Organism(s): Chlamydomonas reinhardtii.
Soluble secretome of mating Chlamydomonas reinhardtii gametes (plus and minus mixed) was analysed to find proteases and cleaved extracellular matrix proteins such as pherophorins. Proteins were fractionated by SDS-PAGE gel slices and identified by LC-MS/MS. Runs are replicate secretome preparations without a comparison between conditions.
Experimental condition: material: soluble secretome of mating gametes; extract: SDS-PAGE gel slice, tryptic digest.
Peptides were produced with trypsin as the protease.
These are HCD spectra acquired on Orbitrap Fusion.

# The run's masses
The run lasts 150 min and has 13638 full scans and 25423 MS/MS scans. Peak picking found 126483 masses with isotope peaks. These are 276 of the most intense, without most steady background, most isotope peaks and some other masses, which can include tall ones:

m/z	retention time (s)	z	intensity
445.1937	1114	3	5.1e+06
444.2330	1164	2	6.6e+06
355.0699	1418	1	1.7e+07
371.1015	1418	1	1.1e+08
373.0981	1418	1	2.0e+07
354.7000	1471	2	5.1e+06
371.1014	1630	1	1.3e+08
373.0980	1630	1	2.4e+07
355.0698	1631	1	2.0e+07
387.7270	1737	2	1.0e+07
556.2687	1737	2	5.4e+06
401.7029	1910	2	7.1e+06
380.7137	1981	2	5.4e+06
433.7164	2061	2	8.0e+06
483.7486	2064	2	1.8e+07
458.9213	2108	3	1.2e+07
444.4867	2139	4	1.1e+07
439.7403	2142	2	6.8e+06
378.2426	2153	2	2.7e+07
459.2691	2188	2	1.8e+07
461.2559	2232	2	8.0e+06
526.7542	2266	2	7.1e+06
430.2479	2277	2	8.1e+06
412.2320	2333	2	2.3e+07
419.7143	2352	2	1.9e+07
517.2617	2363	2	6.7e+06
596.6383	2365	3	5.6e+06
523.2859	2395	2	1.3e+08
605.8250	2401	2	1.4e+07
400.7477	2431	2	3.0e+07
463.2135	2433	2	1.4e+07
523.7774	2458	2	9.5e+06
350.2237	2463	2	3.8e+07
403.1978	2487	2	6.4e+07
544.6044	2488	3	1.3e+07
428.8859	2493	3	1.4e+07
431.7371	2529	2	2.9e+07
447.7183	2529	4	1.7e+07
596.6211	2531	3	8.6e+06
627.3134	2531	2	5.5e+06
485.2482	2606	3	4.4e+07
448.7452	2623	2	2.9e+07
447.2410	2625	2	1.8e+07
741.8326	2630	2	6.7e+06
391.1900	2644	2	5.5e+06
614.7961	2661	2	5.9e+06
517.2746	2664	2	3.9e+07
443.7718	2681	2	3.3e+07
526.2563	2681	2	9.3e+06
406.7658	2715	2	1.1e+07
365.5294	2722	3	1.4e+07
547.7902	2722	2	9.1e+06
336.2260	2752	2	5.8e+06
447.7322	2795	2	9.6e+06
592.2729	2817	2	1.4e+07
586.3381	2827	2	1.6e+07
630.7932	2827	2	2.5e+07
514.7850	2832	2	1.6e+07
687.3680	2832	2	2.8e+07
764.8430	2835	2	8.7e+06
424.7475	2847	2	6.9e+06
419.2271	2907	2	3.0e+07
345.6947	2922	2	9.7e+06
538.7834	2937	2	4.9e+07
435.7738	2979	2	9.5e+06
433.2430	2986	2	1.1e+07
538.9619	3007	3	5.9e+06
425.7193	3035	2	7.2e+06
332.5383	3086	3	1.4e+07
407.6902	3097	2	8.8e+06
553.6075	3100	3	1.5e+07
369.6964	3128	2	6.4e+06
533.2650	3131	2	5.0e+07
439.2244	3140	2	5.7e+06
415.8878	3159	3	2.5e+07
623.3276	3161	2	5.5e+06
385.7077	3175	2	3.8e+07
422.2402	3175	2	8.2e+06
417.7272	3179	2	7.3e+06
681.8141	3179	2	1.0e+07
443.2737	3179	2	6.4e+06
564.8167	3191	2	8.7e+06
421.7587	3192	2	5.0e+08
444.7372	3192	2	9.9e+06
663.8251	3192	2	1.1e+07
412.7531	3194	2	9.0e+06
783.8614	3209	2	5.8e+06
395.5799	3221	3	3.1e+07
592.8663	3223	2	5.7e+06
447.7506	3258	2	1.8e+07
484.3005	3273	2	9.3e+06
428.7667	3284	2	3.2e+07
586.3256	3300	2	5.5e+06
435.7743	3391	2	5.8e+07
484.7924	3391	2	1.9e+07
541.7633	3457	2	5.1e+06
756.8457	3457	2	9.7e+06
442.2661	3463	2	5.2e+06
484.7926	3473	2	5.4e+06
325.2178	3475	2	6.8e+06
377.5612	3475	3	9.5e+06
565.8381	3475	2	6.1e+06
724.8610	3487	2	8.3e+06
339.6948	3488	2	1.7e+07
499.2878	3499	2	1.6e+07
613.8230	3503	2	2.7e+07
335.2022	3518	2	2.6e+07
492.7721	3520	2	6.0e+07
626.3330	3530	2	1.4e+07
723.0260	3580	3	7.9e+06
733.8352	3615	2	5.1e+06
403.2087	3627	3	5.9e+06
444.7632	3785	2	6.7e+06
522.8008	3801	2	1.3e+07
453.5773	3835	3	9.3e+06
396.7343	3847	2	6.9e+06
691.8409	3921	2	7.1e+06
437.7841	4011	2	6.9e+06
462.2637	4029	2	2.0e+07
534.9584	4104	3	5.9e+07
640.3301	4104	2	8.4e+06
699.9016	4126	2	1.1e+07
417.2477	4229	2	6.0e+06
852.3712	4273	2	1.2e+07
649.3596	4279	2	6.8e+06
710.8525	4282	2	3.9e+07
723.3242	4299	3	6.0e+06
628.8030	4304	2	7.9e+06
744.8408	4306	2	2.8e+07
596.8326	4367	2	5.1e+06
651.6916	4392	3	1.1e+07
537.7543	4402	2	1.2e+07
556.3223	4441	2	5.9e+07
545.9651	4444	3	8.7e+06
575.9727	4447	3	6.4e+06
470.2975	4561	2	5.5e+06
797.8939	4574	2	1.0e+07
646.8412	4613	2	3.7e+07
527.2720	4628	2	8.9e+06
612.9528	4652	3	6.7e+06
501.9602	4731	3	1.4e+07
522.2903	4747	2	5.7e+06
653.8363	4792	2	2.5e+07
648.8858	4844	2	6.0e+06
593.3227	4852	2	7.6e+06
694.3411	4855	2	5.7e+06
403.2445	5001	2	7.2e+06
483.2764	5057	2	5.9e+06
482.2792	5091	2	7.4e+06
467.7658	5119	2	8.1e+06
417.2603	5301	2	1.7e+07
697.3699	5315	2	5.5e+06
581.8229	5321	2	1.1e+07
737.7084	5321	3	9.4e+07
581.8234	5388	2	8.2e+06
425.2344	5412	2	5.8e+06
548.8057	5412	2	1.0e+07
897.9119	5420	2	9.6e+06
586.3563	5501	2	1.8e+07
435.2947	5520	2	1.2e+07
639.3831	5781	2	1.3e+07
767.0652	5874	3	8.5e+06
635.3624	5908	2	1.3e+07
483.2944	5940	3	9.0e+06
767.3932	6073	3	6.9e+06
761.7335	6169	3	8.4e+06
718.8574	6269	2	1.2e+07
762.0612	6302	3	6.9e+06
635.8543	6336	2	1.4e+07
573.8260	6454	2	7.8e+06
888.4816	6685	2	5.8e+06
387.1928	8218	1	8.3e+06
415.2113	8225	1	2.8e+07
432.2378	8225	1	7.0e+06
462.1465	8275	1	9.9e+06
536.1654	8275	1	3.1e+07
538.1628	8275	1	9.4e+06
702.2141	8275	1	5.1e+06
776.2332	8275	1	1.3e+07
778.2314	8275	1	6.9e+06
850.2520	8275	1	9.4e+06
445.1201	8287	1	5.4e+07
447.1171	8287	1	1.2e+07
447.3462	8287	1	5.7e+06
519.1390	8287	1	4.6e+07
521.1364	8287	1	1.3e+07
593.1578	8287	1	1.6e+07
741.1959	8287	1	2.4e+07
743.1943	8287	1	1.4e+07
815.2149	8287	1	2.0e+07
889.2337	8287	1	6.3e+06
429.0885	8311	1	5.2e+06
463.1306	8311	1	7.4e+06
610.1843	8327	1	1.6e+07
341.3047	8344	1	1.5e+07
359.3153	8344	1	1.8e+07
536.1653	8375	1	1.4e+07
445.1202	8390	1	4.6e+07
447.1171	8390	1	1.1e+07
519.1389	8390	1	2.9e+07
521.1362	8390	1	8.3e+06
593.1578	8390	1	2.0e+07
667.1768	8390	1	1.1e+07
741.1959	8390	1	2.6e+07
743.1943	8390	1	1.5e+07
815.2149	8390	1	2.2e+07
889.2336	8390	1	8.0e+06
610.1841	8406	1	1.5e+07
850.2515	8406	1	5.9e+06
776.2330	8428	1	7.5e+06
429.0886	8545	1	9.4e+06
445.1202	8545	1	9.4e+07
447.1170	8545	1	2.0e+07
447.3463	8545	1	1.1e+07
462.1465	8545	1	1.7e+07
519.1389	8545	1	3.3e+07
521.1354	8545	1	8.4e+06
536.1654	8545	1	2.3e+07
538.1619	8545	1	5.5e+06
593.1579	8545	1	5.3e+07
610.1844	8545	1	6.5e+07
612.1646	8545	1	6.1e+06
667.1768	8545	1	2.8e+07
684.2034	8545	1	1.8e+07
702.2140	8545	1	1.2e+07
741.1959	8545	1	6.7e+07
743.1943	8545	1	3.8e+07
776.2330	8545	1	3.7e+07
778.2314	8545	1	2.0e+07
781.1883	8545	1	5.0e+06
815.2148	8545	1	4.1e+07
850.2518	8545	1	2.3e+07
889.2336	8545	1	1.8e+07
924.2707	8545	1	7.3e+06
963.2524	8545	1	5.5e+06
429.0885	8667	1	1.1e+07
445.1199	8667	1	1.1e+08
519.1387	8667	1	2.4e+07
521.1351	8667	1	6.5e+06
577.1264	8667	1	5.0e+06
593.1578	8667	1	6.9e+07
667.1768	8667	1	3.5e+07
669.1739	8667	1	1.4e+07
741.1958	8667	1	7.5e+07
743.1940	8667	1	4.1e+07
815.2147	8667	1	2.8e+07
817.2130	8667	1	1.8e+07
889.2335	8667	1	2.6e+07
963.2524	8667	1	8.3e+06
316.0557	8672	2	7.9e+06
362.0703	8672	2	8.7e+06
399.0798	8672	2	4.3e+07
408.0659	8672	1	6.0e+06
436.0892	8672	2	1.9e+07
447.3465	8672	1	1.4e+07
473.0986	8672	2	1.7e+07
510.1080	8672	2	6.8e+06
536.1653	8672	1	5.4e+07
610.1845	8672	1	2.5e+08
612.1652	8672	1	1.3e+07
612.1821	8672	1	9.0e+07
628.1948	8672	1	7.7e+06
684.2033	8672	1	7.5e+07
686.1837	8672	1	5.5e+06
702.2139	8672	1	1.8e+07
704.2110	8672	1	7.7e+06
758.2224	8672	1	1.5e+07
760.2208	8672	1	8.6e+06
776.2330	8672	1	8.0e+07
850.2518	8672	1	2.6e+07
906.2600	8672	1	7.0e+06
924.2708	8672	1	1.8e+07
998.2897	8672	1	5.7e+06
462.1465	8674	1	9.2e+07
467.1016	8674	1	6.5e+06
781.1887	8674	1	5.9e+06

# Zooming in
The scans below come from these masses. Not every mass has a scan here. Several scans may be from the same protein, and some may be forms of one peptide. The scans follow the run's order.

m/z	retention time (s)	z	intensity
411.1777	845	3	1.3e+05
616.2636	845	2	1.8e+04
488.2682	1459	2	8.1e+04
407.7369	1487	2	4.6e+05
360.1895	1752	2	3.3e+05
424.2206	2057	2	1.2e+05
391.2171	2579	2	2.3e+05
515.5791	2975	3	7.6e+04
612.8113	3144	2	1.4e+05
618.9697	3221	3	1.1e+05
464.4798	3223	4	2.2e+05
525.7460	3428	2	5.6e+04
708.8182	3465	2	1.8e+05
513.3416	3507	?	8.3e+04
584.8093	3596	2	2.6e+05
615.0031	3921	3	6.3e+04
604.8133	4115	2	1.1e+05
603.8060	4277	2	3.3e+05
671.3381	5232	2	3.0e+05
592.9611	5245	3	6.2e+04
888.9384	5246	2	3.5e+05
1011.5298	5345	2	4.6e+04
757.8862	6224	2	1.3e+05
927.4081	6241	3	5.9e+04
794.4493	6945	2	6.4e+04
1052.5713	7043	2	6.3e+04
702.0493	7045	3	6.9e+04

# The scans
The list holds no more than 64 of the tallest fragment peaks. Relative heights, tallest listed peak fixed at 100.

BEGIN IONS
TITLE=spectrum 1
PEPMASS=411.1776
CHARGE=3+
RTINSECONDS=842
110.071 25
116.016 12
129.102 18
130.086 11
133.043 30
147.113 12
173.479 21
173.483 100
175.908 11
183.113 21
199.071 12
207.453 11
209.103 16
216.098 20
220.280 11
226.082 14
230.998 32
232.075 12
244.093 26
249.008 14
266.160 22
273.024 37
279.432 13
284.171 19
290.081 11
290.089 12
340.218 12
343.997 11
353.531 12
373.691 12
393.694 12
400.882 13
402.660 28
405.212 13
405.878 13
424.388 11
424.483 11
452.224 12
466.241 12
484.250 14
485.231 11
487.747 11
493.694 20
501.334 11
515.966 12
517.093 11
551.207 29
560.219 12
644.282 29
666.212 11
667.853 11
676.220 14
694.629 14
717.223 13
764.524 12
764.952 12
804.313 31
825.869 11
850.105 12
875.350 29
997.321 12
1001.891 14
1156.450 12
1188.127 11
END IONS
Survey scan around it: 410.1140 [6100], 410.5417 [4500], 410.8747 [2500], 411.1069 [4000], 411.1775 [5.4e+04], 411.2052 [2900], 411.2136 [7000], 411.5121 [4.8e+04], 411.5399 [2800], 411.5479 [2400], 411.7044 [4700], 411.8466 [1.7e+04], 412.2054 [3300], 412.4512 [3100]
Putative peptide: LNEAC(+57.02)C(+57.02)EAHK
Reliability: 0.99
Other contenders: -
What each peak is: y1 147.113; y2 284.171; y4 484.250; y5 644.282; y6 804.313; y6++ 402.660; y7 875.350; y1-H2O 129.102; y1-NH3 130.086; y2-H2O 266.160; y4-H2O 466.241; y8-H2O++ 493.694; y9-NH3++ 551.207; immonium H 110.071; immonium C(cam) 133.043

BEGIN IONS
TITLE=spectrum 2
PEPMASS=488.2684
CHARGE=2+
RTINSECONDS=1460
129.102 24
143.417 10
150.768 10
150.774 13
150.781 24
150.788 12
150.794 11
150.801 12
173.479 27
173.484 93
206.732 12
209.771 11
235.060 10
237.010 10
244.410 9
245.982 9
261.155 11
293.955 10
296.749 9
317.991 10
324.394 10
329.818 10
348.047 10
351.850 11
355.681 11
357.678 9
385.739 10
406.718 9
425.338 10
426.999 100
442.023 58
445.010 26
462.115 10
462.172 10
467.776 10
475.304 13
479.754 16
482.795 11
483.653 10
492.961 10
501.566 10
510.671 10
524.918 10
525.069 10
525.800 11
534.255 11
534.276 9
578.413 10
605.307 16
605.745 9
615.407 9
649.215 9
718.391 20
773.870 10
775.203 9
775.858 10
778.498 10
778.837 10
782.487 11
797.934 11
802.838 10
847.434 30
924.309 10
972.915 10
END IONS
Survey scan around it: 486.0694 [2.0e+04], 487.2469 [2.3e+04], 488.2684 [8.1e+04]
Putative peptide: KEIC(+57.02)LANK
Reliability: 0.90
Other contenders: -
What each peak is: y2 261.155; y5 605.307; y6 718.391; y7 847.434; y1-H2O 129.102; prec-NH3++ 479.754

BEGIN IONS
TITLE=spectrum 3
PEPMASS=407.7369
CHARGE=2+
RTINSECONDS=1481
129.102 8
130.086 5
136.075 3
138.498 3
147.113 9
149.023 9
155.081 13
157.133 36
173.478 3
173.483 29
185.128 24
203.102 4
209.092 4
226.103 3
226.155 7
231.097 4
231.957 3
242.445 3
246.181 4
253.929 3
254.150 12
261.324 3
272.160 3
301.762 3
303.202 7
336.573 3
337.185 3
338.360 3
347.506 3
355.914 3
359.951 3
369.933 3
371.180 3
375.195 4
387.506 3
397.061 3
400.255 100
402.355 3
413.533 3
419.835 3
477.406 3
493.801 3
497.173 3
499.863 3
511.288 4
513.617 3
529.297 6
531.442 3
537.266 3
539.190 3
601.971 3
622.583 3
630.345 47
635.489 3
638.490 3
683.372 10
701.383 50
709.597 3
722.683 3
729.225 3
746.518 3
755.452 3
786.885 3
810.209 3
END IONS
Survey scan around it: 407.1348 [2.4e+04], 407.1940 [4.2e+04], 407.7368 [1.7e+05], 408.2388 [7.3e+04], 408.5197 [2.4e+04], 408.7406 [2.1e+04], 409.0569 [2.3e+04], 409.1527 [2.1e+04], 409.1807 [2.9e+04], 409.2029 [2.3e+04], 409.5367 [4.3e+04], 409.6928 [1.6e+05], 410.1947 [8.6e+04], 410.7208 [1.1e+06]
Putative peptide: IATEPGVK
Reliability: 0.99
Other contenders: -
What each peak is: y1 147.113; y2 246.181; y3 303.202; y4 400.255; y5 529.297; y6 630.345; y7 701.383; b2 185.128; y1-H2O 129.102; y1-NH3 130.086; y5-H2O 511.288; y7-H2O 683.372; a2 157.133; PG internal 155.081; TE-CO internal 203.102; TE internal 231.097; PGV internal 254.150

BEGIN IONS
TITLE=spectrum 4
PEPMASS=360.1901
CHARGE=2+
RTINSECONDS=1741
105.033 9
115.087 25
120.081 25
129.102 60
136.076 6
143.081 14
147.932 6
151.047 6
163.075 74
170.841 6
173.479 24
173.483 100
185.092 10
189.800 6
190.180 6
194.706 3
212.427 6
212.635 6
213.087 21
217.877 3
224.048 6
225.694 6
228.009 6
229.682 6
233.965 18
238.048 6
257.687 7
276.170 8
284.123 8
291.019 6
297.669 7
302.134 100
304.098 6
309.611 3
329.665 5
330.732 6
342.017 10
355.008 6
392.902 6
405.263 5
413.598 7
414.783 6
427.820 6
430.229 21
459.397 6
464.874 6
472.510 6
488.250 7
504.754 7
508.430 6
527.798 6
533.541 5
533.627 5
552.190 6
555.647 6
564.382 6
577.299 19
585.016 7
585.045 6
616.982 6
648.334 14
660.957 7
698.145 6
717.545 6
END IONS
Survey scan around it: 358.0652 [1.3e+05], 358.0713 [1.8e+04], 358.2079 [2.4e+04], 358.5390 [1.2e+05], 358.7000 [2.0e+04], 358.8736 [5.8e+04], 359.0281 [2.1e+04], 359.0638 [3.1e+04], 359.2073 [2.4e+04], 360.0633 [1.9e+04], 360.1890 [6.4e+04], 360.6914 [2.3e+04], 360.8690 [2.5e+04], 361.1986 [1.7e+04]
Putative peptide: AAFKPDA
Reliability: 0.95
Other contenders: -
What each peak is: y3 302.134; y4 430.229; y5 577.299; y6 648.334; b2 143.081; y3-H2O 284.123; a2 115.087; FKPD internal 488.250; immonium F 120.081

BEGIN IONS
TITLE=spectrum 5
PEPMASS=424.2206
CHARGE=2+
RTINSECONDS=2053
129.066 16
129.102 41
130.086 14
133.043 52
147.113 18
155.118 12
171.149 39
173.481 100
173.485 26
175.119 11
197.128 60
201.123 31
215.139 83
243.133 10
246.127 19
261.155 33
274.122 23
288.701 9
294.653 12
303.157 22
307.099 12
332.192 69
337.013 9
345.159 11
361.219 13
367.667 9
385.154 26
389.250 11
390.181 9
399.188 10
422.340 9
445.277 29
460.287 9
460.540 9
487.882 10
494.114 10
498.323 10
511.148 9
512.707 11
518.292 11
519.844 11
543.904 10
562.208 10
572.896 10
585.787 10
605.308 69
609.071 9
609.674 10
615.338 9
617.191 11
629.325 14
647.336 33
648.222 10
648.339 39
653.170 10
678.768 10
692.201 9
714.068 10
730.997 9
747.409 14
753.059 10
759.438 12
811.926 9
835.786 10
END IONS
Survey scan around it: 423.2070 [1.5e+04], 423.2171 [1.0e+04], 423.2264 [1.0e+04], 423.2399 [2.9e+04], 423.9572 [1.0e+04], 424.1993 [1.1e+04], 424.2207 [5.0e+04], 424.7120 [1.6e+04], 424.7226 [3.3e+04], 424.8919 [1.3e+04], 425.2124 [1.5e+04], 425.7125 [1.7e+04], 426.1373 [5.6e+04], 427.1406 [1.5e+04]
Putative peptide: EIC(+57.02)LANK
Reliability: 0.95
Other contenders: -
What each peak is: y1 147.113; y2 261.155; y3 332.192; y4 445.277; y5 605.308; y5++ 303.157; b2 243.133; y1-H2O 129.102; y1-NH3 130.086; b3-H2O 385.154; a2 215.139; C(+57.02)LA internal 345.159; immonium C(cam) 133.043

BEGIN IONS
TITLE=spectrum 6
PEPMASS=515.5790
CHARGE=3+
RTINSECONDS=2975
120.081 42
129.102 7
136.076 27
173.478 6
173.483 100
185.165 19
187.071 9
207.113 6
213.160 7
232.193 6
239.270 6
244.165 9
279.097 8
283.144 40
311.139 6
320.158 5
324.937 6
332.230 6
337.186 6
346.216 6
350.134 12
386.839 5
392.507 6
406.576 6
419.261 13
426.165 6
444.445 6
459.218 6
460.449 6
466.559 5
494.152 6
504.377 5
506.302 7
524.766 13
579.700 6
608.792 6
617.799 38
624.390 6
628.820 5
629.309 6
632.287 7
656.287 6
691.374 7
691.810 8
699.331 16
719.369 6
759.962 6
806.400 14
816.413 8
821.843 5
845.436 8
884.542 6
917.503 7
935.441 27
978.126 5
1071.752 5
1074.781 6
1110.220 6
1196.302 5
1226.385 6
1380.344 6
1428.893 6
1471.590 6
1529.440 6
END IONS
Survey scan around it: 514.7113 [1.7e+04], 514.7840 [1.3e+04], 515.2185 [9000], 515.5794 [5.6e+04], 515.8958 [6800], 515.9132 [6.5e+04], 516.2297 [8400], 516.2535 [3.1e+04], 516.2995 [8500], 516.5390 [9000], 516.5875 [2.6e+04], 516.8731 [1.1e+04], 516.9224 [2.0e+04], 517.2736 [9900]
Putative peptide: FYDALEDSNASGKK
Reliability: 0.99
Other contenders: -
What each peak is: y3 332.230; y4 419.261; y7 691.374; y8 806.400; y9 935.441; y10++ 524.766; y12++ 617.799; y13++ 699.331; y13+++ 466.559; b2 311.139; b3 426.165; y1-H2O 129.102; y7-H2O++ 337.186; y9-H2O++ 459.218; y12-H2O++ 608.792; a2 283.144; YDA internal 350.134; immonium F 120.081; immonium Y 136.076

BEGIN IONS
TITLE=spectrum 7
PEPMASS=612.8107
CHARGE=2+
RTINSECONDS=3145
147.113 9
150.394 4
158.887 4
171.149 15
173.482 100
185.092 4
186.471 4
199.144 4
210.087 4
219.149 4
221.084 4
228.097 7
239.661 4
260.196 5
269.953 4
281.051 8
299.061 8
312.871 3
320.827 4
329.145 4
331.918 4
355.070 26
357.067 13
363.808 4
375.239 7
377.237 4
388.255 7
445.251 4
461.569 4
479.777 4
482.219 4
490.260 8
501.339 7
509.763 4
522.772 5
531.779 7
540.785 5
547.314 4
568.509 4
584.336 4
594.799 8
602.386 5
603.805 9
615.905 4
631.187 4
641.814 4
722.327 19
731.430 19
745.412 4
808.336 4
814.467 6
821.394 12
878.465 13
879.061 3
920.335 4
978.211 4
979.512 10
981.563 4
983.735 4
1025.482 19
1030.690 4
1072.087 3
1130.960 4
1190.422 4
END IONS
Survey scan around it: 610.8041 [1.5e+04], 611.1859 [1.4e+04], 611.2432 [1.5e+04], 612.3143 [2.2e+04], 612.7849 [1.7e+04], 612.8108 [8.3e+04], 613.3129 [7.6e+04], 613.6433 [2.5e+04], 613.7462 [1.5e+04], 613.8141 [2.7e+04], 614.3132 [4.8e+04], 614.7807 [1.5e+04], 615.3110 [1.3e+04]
Putative peptide: GSTTM(+15.99)ETLGALK
Reliability: 0.99
Other contenders: -
What each peak is: y1 147.113; y2 260.196; y4 388.255; y5 501.339; y6 602.386; y7 731.430; y8 878.465; y9 979.512; y9++ 490.260; y10++ 540.785; y8-CH4SO 814.467; y10-H2O++ 531.779; b3-H2O 228.097; b4-H2O 329.145; prec-H2O++ 603.805

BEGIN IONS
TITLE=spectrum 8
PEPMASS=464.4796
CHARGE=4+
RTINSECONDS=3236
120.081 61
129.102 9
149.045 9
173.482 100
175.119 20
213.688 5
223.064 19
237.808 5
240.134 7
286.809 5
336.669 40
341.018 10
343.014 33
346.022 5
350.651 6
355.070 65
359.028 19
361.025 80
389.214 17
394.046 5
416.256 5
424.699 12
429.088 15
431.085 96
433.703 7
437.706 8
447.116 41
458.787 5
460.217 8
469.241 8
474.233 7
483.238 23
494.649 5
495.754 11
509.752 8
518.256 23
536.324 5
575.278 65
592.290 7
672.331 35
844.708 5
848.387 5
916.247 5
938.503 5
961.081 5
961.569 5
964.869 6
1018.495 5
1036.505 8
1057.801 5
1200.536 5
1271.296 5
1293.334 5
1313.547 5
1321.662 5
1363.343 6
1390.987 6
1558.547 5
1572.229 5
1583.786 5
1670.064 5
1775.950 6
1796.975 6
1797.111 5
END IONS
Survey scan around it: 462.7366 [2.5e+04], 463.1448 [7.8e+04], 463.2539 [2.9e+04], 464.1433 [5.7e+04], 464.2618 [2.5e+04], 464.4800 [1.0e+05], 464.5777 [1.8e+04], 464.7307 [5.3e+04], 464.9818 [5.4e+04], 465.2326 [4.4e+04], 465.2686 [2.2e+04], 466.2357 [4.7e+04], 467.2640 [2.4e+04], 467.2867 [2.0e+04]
Putative peptide: EKAEAHEAVAFPGEVDR
Reliability: 0.99
Other contenders: -
What each peak is: y1 175.119; y3 389.214; y4 518.256; y5 575.278; y6 672.331; y6++ 336.669; b8++ 433.703; b9++ 483.238; b10 1036.505; b11++ 592.290; b2-H2O 240.134; b8-H2O 848.387; b8-H2O++ 424.699; b9-H2O++ 474.233; b10-H2O 1018.495; b10-H2O++ 509.752; immonium F 120.081

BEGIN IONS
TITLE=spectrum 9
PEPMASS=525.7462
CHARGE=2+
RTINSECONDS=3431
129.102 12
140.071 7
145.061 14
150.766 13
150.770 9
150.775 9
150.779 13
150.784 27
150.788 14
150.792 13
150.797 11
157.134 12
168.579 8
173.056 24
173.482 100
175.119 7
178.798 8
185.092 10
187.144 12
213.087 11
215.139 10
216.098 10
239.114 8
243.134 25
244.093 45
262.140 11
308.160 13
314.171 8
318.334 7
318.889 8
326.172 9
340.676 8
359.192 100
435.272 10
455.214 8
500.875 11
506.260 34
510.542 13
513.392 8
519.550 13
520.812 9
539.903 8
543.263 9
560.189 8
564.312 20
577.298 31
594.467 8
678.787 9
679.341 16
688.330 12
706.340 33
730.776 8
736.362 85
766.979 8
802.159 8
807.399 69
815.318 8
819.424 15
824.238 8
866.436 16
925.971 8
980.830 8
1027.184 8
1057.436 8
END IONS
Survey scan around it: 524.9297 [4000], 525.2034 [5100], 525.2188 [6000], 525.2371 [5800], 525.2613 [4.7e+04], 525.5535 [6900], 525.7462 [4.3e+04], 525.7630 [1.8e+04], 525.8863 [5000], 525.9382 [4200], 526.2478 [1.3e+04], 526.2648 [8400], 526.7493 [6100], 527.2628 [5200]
Putative peptide: DGAAGDEFLR
Reliability: 0.99
Other contenders: -
What each peak is: y1 175.119; y3 435.272; y4 564.312; y5 679.341; y6 736.362; y7 807.399; b2 173.056; b3 244.093; a2 145.061; a3 216.098

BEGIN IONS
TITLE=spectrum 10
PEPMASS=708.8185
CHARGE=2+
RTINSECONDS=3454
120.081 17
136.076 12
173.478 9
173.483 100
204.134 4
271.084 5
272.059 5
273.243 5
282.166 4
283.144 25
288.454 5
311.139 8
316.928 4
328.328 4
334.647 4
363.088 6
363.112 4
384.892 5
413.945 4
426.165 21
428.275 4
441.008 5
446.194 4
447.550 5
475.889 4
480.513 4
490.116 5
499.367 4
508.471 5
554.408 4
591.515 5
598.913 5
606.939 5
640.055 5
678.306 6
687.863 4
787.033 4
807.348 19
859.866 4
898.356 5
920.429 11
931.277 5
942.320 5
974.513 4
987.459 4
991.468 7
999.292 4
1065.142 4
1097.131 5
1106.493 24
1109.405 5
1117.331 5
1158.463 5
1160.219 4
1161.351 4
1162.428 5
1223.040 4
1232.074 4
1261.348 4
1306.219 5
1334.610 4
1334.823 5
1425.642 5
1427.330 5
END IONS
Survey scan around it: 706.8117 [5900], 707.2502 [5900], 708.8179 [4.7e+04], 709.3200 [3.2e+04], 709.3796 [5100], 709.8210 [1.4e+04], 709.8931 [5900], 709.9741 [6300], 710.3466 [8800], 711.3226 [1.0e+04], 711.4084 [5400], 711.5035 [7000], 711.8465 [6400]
Relative to scan 6, the neutral mass is about 128.09 Da lighter. Recurring here: scan 6's b2 and b3. Moved by the same mass: that scan's y3 to 204.134 (y2 here), y8 to 678.306 (y7 here), y9 to 807.348 (y8 here).
Putative peptide: FYDALEDSNASGK
Reliability: 0.99
Other contenders: -
What each peak is: y2 204.134; y7 678.306; y8 807.348; y9 920.429; y10 991.468; y11 1106.493; b2 311.139; b3 426.165; a2 283.144; immonium F 120.081; immonium Y 136.076

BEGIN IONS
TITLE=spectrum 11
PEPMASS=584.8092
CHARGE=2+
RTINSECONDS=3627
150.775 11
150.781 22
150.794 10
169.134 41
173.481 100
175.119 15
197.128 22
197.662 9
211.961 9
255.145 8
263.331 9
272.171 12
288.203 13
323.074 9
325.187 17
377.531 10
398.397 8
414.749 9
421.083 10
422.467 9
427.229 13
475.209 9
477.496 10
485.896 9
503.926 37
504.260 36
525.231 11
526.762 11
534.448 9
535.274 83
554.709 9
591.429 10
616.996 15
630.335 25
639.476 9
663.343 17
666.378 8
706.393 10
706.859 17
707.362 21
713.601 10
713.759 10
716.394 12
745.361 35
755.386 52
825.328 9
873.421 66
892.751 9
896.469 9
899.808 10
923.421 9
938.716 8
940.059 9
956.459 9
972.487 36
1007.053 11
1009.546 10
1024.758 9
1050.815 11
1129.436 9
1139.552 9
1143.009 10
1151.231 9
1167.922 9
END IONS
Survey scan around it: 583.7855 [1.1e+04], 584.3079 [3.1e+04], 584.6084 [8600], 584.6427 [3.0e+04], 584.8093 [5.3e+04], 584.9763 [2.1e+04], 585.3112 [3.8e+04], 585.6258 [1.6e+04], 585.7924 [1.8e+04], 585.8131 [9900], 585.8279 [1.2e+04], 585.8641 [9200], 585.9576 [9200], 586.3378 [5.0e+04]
Putative peptide: VPVQDATWPR
Reliability: 0.99
Other contenders: -
What each peak is: y1 175.119; y2 272.171; y5 630.335; y6 745.361; y7 873.421; y8 972.487; y9++ 535.274; b2 197.128; y2-NH3 255.145; y9-NH3++ 526.762; a2 169.134; PVQ internal 325.187

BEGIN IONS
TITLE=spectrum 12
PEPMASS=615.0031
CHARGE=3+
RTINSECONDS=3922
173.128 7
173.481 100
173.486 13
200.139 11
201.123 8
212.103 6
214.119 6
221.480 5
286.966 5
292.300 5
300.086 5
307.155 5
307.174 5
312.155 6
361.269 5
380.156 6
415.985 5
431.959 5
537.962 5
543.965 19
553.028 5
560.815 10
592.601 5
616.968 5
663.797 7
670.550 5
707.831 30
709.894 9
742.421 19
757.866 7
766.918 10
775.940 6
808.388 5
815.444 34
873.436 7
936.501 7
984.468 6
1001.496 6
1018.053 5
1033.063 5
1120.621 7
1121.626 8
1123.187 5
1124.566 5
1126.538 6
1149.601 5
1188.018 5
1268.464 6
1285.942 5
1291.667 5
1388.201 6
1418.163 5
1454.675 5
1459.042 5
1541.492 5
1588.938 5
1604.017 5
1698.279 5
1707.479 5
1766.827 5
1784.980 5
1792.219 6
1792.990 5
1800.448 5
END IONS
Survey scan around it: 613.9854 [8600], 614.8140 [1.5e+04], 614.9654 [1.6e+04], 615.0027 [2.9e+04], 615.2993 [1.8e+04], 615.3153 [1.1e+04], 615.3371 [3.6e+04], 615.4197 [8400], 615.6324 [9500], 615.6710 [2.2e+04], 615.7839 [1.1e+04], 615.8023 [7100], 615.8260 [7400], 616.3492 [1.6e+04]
Putative peptide: VNPNGGAIALGHPLGATGAR
Reliability: 0.90
Other contenders: -
What each peak is: y8 742.421; y10 936.501; y12 1120.621; y12++ 560.815; y16++ 709.894; y17++ 766.918; y18++ 815.444; y18+++ 543.965; b2 214.119; y12 isotope 1121.626

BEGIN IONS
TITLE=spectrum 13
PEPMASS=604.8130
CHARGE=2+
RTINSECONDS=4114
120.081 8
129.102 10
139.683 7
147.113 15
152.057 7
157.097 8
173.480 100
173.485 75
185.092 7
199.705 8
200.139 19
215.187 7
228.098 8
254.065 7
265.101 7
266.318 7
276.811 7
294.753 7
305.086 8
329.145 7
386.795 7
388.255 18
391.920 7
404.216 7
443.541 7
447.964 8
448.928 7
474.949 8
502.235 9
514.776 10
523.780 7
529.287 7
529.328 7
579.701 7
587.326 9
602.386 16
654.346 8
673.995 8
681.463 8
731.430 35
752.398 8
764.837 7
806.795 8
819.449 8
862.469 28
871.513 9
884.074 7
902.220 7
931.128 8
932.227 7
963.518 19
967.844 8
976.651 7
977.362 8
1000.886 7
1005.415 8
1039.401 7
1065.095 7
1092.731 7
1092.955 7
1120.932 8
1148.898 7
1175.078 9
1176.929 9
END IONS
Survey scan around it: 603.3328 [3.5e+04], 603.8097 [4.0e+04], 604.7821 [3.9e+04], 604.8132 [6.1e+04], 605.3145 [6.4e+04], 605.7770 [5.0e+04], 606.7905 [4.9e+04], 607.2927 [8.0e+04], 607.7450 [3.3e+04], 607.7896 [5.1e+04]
Relative to scan 7, this peptide measures about 16.00 Da lighter. Recurring here: that scan's y1, y4, y6 and y7. Moved by the same mass: scan 7's y8 to 862.469, y9 to 963.518.
Putative peptide: GSTTMETLGALK
Reliability: 0.99
Other contenders: -
What each peak is: y1 147.113; y4 388.255; y6 602.386; y7 731.430; y8 862.469; y9 963.518; y1-H2O 129.102; y10-H2O++ 523.780; b3-H2O 228.098; b4-H2O 329.145

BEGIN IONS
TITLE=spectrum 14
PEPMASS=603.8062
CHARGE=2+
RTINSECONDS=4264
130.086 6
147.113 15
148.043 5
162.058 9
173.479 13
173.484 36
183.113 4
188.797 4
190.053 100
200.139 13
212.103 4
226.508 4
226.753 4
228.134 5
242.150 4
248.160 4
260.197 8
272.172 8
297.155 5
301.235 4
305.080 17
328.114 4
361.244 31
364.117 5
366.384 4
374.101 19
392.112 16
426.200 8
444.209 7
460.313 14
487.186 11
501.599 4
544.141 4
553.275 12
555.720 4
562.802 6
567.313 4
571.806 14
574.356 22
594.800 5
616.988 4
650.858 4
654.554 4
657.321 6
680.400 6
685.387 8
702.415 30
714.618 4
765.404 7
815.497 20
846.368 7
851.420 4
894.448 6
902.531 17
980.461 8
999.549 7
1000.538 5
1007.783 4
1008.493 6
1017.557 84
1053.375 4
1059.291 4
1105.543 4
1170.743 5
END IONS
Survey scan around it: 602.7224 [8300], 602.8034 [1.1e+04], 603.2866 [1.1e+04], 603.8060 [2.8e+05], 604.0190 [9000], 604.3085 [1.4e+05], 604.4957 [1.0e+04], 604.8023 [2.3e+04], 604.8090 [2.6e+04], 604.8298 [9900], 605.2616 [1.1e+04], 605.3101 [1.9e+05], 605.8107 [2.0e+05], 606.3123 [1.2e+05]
Putative peptide: (+42.01)-M(+15.99)DSLQNVTLK
Reliability: 0.99
Other contenders: -
What each peak is: y1 147.113; y2 260.197; y3 361.244; y4 460.313; y5 574.356; y6 702.415; y7 815.497; y8 902.531; y9 1017.557; b1 190.053; b2 305.080; b3 392.112; b7 846.368; y1-NH3 130.086; y6-NH3 685.387; y9-H2O 999.549; y9-NH3 1000.538; b3-CH4SO 328.114; b3-H2O 374.101; b4-H2O 487.186; a1 162.058; a3 364.117; prec-CH4SO++ 571.806; prec-H2O++ 594.800; LQ internal 242.150; DSLQ internal 444.209

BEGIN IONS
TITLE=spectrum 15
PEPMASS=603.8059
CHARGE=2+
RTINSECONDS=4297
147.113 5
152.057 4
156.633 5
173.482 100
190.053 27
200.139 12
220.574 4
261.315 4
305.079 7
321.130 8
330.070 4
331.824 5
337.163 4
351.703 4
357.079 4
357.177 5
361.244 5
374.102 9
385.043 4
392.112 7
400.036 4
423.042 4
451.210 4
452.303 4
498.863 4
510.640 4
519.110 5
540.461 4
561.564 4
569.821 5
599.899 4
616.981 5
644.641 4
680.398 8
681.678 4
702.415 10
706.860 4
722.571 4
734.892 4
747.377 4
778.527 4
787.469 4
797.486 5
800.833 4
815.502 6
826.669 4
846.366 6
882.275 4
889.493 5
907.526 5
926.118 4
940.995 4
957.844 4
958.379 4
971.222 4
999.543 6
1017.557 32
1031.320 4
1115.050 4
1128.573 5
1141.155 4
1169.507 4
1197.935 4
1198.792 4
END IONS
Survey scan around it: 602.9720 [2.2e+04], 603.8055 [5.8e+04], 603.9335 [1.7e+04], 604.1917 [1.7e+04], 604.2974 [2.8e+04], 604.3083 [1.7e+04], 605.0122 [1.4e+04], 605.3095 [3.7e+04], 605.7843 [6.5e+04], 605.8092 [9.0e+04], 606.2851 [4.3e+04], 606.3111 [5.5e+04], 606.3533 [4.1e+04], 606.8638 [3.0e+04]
Same precursor as scan 14. The peaks in common include that scan's b2, b3, b7, y1, y3, y6, y7 and y9.
Putative peptide: (+42.01)-M(+15.99)DSLQNVTLK
Reliability: 0.99
Other contenders: -
What each peak is: y1 147.113; y3 361.244; y6 702.415; y7 815.502; y9 1017.557; b1 190.053; b2 305.079; b3 392.112; b7 846.366; y7-H2O 797.486; y9-H2O 999.543; b3-H2O 374.102

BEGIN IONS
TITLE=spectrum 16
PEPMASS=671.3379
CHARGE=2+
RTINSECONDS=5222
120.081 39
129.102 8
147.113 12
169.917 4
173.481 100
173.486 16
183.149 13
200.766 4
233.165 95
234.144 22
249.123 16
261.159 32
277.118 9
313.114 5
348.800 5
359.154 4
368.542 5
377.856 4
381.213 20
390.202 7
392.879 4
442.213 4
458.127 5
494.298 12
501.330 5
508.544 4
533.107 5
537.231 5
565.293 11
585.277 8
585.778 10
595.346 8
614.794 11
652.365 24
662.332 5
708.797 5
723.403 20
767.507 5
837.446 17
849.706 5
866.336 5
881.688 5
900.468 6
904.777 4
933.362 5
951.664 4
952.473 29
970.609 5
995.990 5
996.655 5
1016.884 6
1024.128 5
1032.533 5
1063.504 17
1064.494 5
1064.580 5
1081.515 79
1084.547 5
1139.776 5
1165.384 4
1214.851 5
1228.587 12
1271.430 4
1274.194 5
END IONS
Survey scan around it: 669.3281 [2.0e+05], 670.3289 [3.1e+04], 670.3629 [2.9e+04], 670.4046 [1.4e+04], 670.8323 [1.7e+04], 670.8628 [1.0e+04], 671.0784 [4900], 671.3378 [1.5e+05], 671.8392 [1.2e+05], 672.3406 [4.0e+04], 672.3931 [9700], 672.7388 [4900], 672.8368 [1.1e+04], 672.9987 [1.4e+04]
Putative peptide: LFEDNAGTLFSK
Reliability: 0.99
Other contenders: -
What each peak is: y1 147.113; y2 234.144; y3 381.213; y4 494.298; y5 595.346; y6 652.365; y7 723.403; y8 837.446; y9 952.473; y10 1081.515; y11 1228.587; y11++ 614.794; b2 261.159; b3 390.202; y1-H2O 129.102; y10-H2O 1063.504; y10-NH3 1064.494; a2 233.165; prec-H2O++ 662.332; FE-CO internal 249.123; FE internal 277.118; immonium F 120.081

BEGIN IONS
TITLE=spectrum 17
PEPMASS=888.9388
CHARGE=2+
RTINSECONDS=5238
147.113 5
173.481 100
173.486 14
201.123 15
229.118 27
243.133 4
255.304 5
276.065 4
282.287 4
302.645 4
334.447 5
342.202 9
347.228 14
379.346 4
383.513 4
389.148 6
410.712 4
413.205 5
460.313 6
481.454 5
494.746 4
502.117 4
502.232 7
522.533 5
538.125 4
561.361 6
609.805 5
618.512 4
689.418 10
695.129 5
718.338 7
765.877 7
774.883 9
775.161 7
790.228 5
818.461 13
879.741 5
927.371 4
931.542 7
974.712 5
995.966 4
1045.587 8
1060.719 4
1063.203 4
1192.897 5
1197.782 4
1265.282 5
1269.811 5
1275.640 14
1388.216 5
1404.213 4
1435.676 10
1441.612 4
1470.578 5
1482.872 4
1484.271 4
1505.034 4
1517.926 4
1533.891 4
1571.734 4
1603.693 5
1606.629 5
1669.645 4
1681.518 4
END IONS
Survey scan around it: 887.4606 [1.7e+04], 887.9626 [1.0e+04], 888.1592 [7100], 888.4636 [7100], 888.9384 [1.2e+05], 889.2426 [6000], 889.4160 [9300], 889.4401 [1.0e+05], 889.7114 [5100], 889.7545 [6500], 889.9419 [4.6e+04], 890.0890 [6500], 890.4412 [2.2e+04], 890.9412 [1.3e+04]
Putative peptide: VELC(+57.02)DDNLEQTLTVK
Reliability: 0.99
Other contenders: -
What each peak is: y1 147.113; y3 347.228; y4 460.313; y5 561.361; y6 689.418; y7 818.461; y8 931.542; y9 1045.587; y11 1275.640; y12 1435.676; y12++ 718.338; y13++ 774.883; b2 229.118; b3 342.202; b4 502.232; y13-H2O++ 765.877; a2 201.123; LC(+57.02)D internal 389.148

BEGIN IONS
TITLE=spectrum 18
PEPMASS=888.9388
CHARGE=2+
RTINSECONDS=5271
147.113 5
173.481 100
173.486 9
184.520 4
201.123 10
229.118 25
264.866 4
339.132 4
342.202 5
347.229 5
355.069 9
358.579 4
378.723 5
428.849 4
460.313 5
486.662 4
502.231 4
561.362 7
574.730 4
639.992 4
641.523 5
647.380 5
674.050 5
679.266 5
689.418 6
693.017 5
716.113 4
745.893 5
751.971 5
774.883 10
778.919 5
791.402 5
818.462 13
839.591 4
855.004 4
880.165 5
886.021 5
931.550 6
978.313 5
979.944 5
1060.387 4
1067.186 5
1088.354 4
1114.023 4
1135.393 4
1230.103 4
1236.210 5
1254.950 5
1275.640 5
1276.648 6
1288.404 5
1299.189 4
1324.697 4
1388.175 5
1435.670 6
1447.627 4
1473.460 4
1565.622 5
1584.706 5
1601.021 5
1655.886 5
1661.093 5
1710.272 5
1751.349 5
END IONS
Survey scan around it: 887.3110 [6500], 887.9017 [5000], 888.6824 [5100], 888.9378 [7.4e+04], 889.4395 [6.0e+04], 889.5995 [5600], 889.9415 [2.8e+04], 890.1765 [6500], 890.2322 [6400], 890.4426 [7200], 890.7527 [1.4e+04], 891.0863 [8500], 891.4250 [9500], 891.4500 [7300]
Same precursor as scan 17. Recurring here: scan 17's y4, y5, y6, y7, y8, y11, y12 and y13++.
Putative peptide: VELC(+57.02)DDNLEQTLTVK
Reliability: 0.99
Other contenders: -
What each peak is: y1 147.113; y3 347.229; y4 460.313; y5 561.362; y6 689.418; y7 818.462; y8 931.550; y11 1275.640; y12 1435.670; y13++ 774.883; b2 229.118; b3 342.202; b4 502.231; a2 201.123; y11 isotope 1276.648

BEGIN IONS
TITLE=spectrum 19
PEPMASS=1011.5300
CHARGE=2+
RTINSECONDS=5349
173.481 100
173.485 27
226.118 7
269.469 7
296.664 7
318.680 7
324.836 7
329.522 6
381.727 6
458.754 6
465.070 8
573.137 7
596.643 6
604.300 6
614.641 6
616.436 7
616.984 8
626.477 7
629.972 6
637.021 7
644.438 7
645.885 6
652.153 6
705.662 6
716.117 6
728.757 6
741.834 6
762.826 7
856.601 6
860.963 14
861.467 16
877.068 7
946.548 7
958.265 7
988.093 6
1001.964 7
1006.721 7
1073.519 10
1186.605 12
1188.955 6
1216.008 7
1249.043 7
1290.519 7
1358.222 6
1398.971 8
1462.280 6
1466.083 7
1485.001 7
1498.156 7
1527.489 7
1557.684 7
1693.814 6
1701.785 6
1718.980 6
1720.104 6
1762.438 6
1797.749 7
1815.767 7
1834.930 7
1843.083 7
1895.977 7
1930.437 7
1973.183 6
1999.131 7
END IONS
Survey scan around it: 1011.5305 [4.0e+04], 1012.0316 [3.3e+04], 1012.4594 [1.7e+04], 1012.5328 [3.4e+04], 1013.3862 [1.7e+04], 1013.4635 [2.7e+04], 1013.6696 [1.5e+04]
Putative peptide: DVSPQPVILAGDEGAVEVAR
Reliability: 0.60
Other contenders: -
What each peak is: y11 1073.519; y12 1186.605; y17++ 860.963; y17++ isotope 861.467

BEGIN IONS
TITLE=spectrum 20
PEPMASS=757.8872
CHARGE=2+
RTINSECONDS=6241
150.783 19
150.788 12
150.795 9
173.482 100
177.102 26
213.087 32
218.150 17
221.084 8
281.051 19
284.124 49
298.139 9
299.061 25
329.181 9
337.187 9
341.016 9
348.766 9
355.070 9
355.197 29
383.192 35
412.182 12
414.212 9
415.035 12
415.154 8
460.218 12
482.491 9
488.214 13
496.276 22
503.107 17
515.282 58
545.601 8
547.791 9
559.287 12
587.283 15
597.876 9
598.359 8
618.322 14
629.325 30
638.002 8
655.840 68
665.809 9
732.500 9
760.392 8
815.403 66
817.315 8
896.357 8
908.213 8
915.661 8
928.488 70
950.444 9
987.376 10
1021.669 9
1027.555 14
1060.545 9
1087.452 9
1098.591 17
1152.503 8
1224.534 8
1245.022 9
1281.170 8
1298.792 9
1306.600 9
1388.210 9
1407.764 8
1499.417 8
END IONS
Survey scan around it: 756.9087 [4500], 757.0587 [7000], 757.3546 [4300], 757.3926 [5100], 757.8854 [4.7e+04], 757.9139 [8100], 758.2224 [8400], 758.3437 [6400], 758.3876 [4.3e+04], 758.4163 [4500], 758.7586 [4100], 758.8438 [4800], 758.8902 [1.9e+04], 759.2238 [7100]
Putative peptide: GFPDAVLWNPAEAK
Reliability: 0.99
Other contenders: -
What each peak is: y2 218.150; y5 515.282; y6 629.325; y7 815.403; y8 928.488; y9 1027.555; y10 1098.591; y12++ 655.840; b5 488.214; b6 587.283; y3-H2O 329.181; a2 177.102; a5 460.218; a6 559.287; PDA internal 284.124; PAE internal 298.139; PDAV internal 383.192; NPAE internal 412.182; LWN internal 414.212; PDAVL internal 496.276

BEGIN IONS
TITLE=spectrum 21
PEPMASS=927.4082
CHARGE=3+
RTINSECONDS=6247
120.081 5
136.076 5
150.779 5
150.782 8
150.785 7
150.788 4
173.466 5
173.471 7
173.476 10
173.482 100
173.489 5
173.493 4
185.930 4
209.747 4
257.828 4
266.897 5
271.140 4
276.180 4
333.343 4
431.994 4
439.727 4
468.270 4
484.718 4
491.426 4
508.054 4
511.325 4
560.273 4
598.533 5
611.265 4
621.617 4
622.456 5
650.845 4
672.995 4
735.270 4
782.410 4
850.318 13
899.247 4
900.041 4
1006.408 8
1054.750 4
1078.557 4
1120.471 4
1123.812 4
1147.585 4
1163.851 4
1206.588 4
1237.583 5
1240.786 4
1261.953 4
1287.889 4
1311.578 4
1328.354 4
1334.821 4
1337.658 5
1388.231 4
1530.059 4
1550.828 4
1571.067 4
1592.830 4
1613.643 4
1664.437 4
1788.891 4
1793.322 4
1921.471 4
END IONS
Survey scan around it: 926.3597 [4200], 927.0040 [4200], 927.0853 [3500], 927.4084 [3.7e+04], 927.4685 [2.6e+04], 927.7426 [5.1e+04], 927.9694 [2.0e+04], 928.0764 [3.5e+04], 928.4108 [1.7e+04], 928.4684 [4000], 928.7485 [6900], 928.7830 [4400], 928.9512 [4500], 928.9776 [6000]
Putative peptide: AFGEQLNDALFYNQYGVENDDDSR
Reliability: 0.60
Other contenders: -
What each peak is: y7 850.318; y9 1006.408; b11 1206.588; immonium F 120.081; immonium Y 136.076

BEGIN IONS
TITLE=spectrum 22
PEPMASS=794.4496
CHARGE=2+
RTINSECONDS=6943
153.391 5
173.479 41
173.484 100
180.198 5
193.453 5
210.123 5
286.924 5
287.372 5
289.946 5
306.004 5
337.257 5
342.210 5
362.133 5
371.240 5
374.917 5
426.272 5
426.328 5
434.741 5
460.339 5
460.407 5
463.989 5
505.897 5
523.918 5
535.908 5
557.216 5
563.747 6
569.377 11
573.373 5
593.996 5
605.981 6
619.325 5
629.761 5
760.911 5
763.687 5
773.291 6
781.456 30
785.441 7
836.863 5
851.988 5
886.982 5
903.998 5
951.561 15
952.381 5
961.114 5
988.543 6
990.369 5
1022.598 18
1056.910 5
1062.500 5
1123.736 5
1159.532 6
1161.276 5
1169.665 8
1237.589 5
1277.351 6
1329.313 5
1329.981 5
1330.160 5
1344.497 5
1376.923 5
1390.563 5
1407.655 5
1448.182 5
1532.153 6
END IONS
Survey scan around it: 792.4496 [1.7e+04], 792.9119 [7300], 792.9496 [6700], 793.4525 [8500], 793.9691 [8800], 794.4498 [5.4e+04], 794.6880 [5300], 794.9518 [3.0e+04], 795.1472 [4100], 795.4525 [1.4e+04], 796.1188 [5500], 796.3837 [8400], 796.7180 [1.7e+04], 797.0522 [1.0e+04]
Putative peptide: IASFFAGIPDVVPVR
Reliability: 0.90
Other contenders: -
What each peak is: y3 371.240; y5 569.377; y7 781.456; y9 951.561; y10 1022.598; y11 1169.665; b6-H2O 619.325; prec-H2O++ 785.441

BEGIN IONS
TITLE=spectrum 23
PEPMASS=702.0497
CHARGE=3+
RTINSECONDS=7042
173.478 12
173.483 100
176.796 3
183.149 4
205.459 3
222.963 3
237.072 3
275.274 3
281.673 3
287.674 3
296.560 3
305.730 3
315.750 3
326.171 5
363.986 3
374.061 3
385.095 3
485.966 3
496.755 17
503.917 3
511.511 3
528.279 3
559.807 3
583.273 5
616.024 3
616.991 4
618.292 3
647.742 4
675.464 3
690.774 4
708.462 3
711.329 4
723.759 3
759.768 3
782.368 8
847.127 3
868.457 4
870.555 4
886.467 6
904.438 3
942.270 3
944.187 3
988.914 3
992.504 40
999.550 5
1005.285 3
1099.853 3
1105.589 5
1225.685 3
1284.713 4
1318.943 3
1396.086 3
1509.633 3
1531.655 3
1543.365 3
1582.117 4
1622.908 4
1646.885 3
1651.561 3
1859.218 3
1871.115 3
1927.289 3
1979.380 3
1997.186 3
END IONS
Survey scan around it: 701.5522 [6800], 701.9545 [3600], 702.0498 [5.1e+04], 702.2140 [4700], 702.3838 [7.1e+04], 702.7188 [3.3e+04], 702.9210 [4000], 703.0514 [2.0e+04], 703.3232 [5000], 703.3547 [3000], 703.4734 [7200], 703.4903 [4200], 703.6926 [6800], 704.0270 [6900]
Putative peptide: ETLIAGGPFILPLAQEYGSK
Reliability: 0.90
Other contenders: -
What each peak is: y5 583.273; y6 711.329; y7 782.368; y9 992.504; y9++ 496.755; y10 1105.589; b9 886.467; b10 999.550; b3-H2O 326.171; b9-H2O 868.457

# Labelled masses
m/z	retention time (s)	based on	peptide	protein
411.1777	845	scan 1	LNEAC(+57.02)C(+57.02)EAHK	1-deoxy-D-xylulose-5-phosphate reductoisomerase (A0A2K3D6J2)
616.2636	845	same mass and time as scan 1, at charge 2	LNEAC(+57.02)C(+57.02)EAHK	1-deoxy-D-xylulose-5-phosphate reductoisomerase (A0A2K3D6J2)
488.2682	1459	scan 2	KEIC(+57.02)LANK	1-deoxy-D-xylulose-5-phosphate reductoisomerase (A0A2K3D6J2)
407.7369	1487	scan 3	IATEPGVK	Uncharacterized protein (A8JBE2)
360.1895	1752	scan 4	AAFKPDA	Uncharacterized protein (A8JBE2)
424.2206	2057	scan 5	EIC(+57.02)LANK	1-deoxy-D-xylulose-5-phosphate reductoisomerase (A0A2K3D6J2)
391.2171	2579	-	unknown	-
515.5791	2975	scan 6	FYDALEDSNASGKK	Uncharacterized protein (A0A2K3CTA4)
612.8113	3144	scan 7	GSTTM(+15.99)ETLGALK	acetyl-CoA C-acyltransferase (A8J6J6)
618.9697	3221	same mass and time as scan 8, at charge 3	EKAEAHEAVAFPGEVDR	glucose-6-phosphate 1-epimerase (A8ITZ0)
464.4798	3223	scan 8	EKAEAHEAVAFPGEVDR	glucose-6-phosphate 1-epimerase (A8ITZ0)
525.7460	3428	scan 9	DGAAGDEFLR	Uncharacterized protein (A8IKR9)
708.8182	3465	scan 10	FYDALEDSNASGK	Uncharacterized protein (A0A2K3CTA4)
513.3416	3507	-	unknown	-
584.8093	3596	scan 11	VPVQDATWPR	1-deoxy-D-xylulose-5-phosphate reductoisomerase (A0A2K3D6J2)
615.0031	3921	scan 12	VNPNGGAIALGHPLGATGAR	acetyl-CoA C-acyltransferase (A8J6J6)
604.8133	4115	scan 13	GSTTMETLGALK	acetyl-CoA C-acyltransferase (A8J6J6)
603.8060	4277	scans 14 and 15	(+42.01)-M(+15.99)DSLQNVTLK	glucose-6-phosphate 1-epimerase (A8ITZ0)
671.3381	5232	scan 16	LFEDNAGTLFSK	Uncharacterized protein (A0A2K3CTA4)
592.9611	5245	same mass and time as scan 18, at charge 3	VELC(+57.02)DDNLEQTLTVK	glucose-6-phosphate 1-epimerase (A8ITZ0)
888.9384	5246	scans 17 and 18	VELC(+57.02)DDNLEQTLTVK	glucose-6-phosphate 1-epimerase (A8ITZ0)
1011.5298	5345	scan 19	DVSPQPVILAGDEGAVEVAR (uncertain)	1-deoxy-D-xylulose-5-phosphate reductoisomerase (A0A2K3D6J2), if the peptide is right
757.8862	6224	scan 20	GFPDAVLWNPAEAK	glucose-6-phosphate 1-epimerase (A8ITZ0)
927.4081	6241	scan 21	AFGEQLNDALFYNQYGVENDDDSR (uncertain)	Uncharacterized protein (A0A2K3CTA4), if the peptide is right
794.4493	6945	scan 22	IASFFAGIPDVVPVR	acetyl-CoA C-acyltransferase (A8J6J6)
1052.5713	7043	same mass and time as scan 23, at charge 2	ETLIAGGPFILPLAQEYGSK	1-deoxy-D-xylulose-5-phosphate reductoisomerase (A0A2K3D6J2)
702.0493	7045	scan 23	ETLIAGGPFILPLAQEYGSK	1-deoxy-D-xylulose-5-phosphate reductoisomerase (A0A2K3D6J2)

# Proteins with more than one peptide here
- Scans 1, 2, 5, 11 and 23: 5 peptides of 1-deoxy-D-xylulose-5-phosphate reductoisomerase (CHLRE_12g546050v5, A0A2K3D6J2). These scans cover residues 172-199, 334-343 and 406-415 of its 455 residues. Scan 19 may belong here too.
- Scans 3 and 4: 2 peptides of Uncharacterized protein (CHLRE_16g670973v5, A8JBE2). These scans cover residues 189-196 and 208-214 of its 214 residues.
- Scans 6, 10 and 16: 3 peptides of Uncharacterized protein (CHLRE_16g657550v5, A0A2K3CTA4). These scans cover residues 61-74 and 151-162 of its 588 residues. Scan 21 may belong here too.
- Scans 7, 12, 13 and 22: 3 peptides of acetyl-CoA C-acyltransferase (CHLRE_17g723650v5, A8J6J6). These scans cover residues 115-129, 263-274 and 379-398 of its 461 residues.
- Scans 8, 14, 15, 17, 18 and 20: 4 peptides of glucose-6-phosphate 1-epimerase (CHLRE_07g347100v5, A8ITZ0). These scans cover residues 1-10, 115-129, 173-189 and 218-231 of its 282 residues.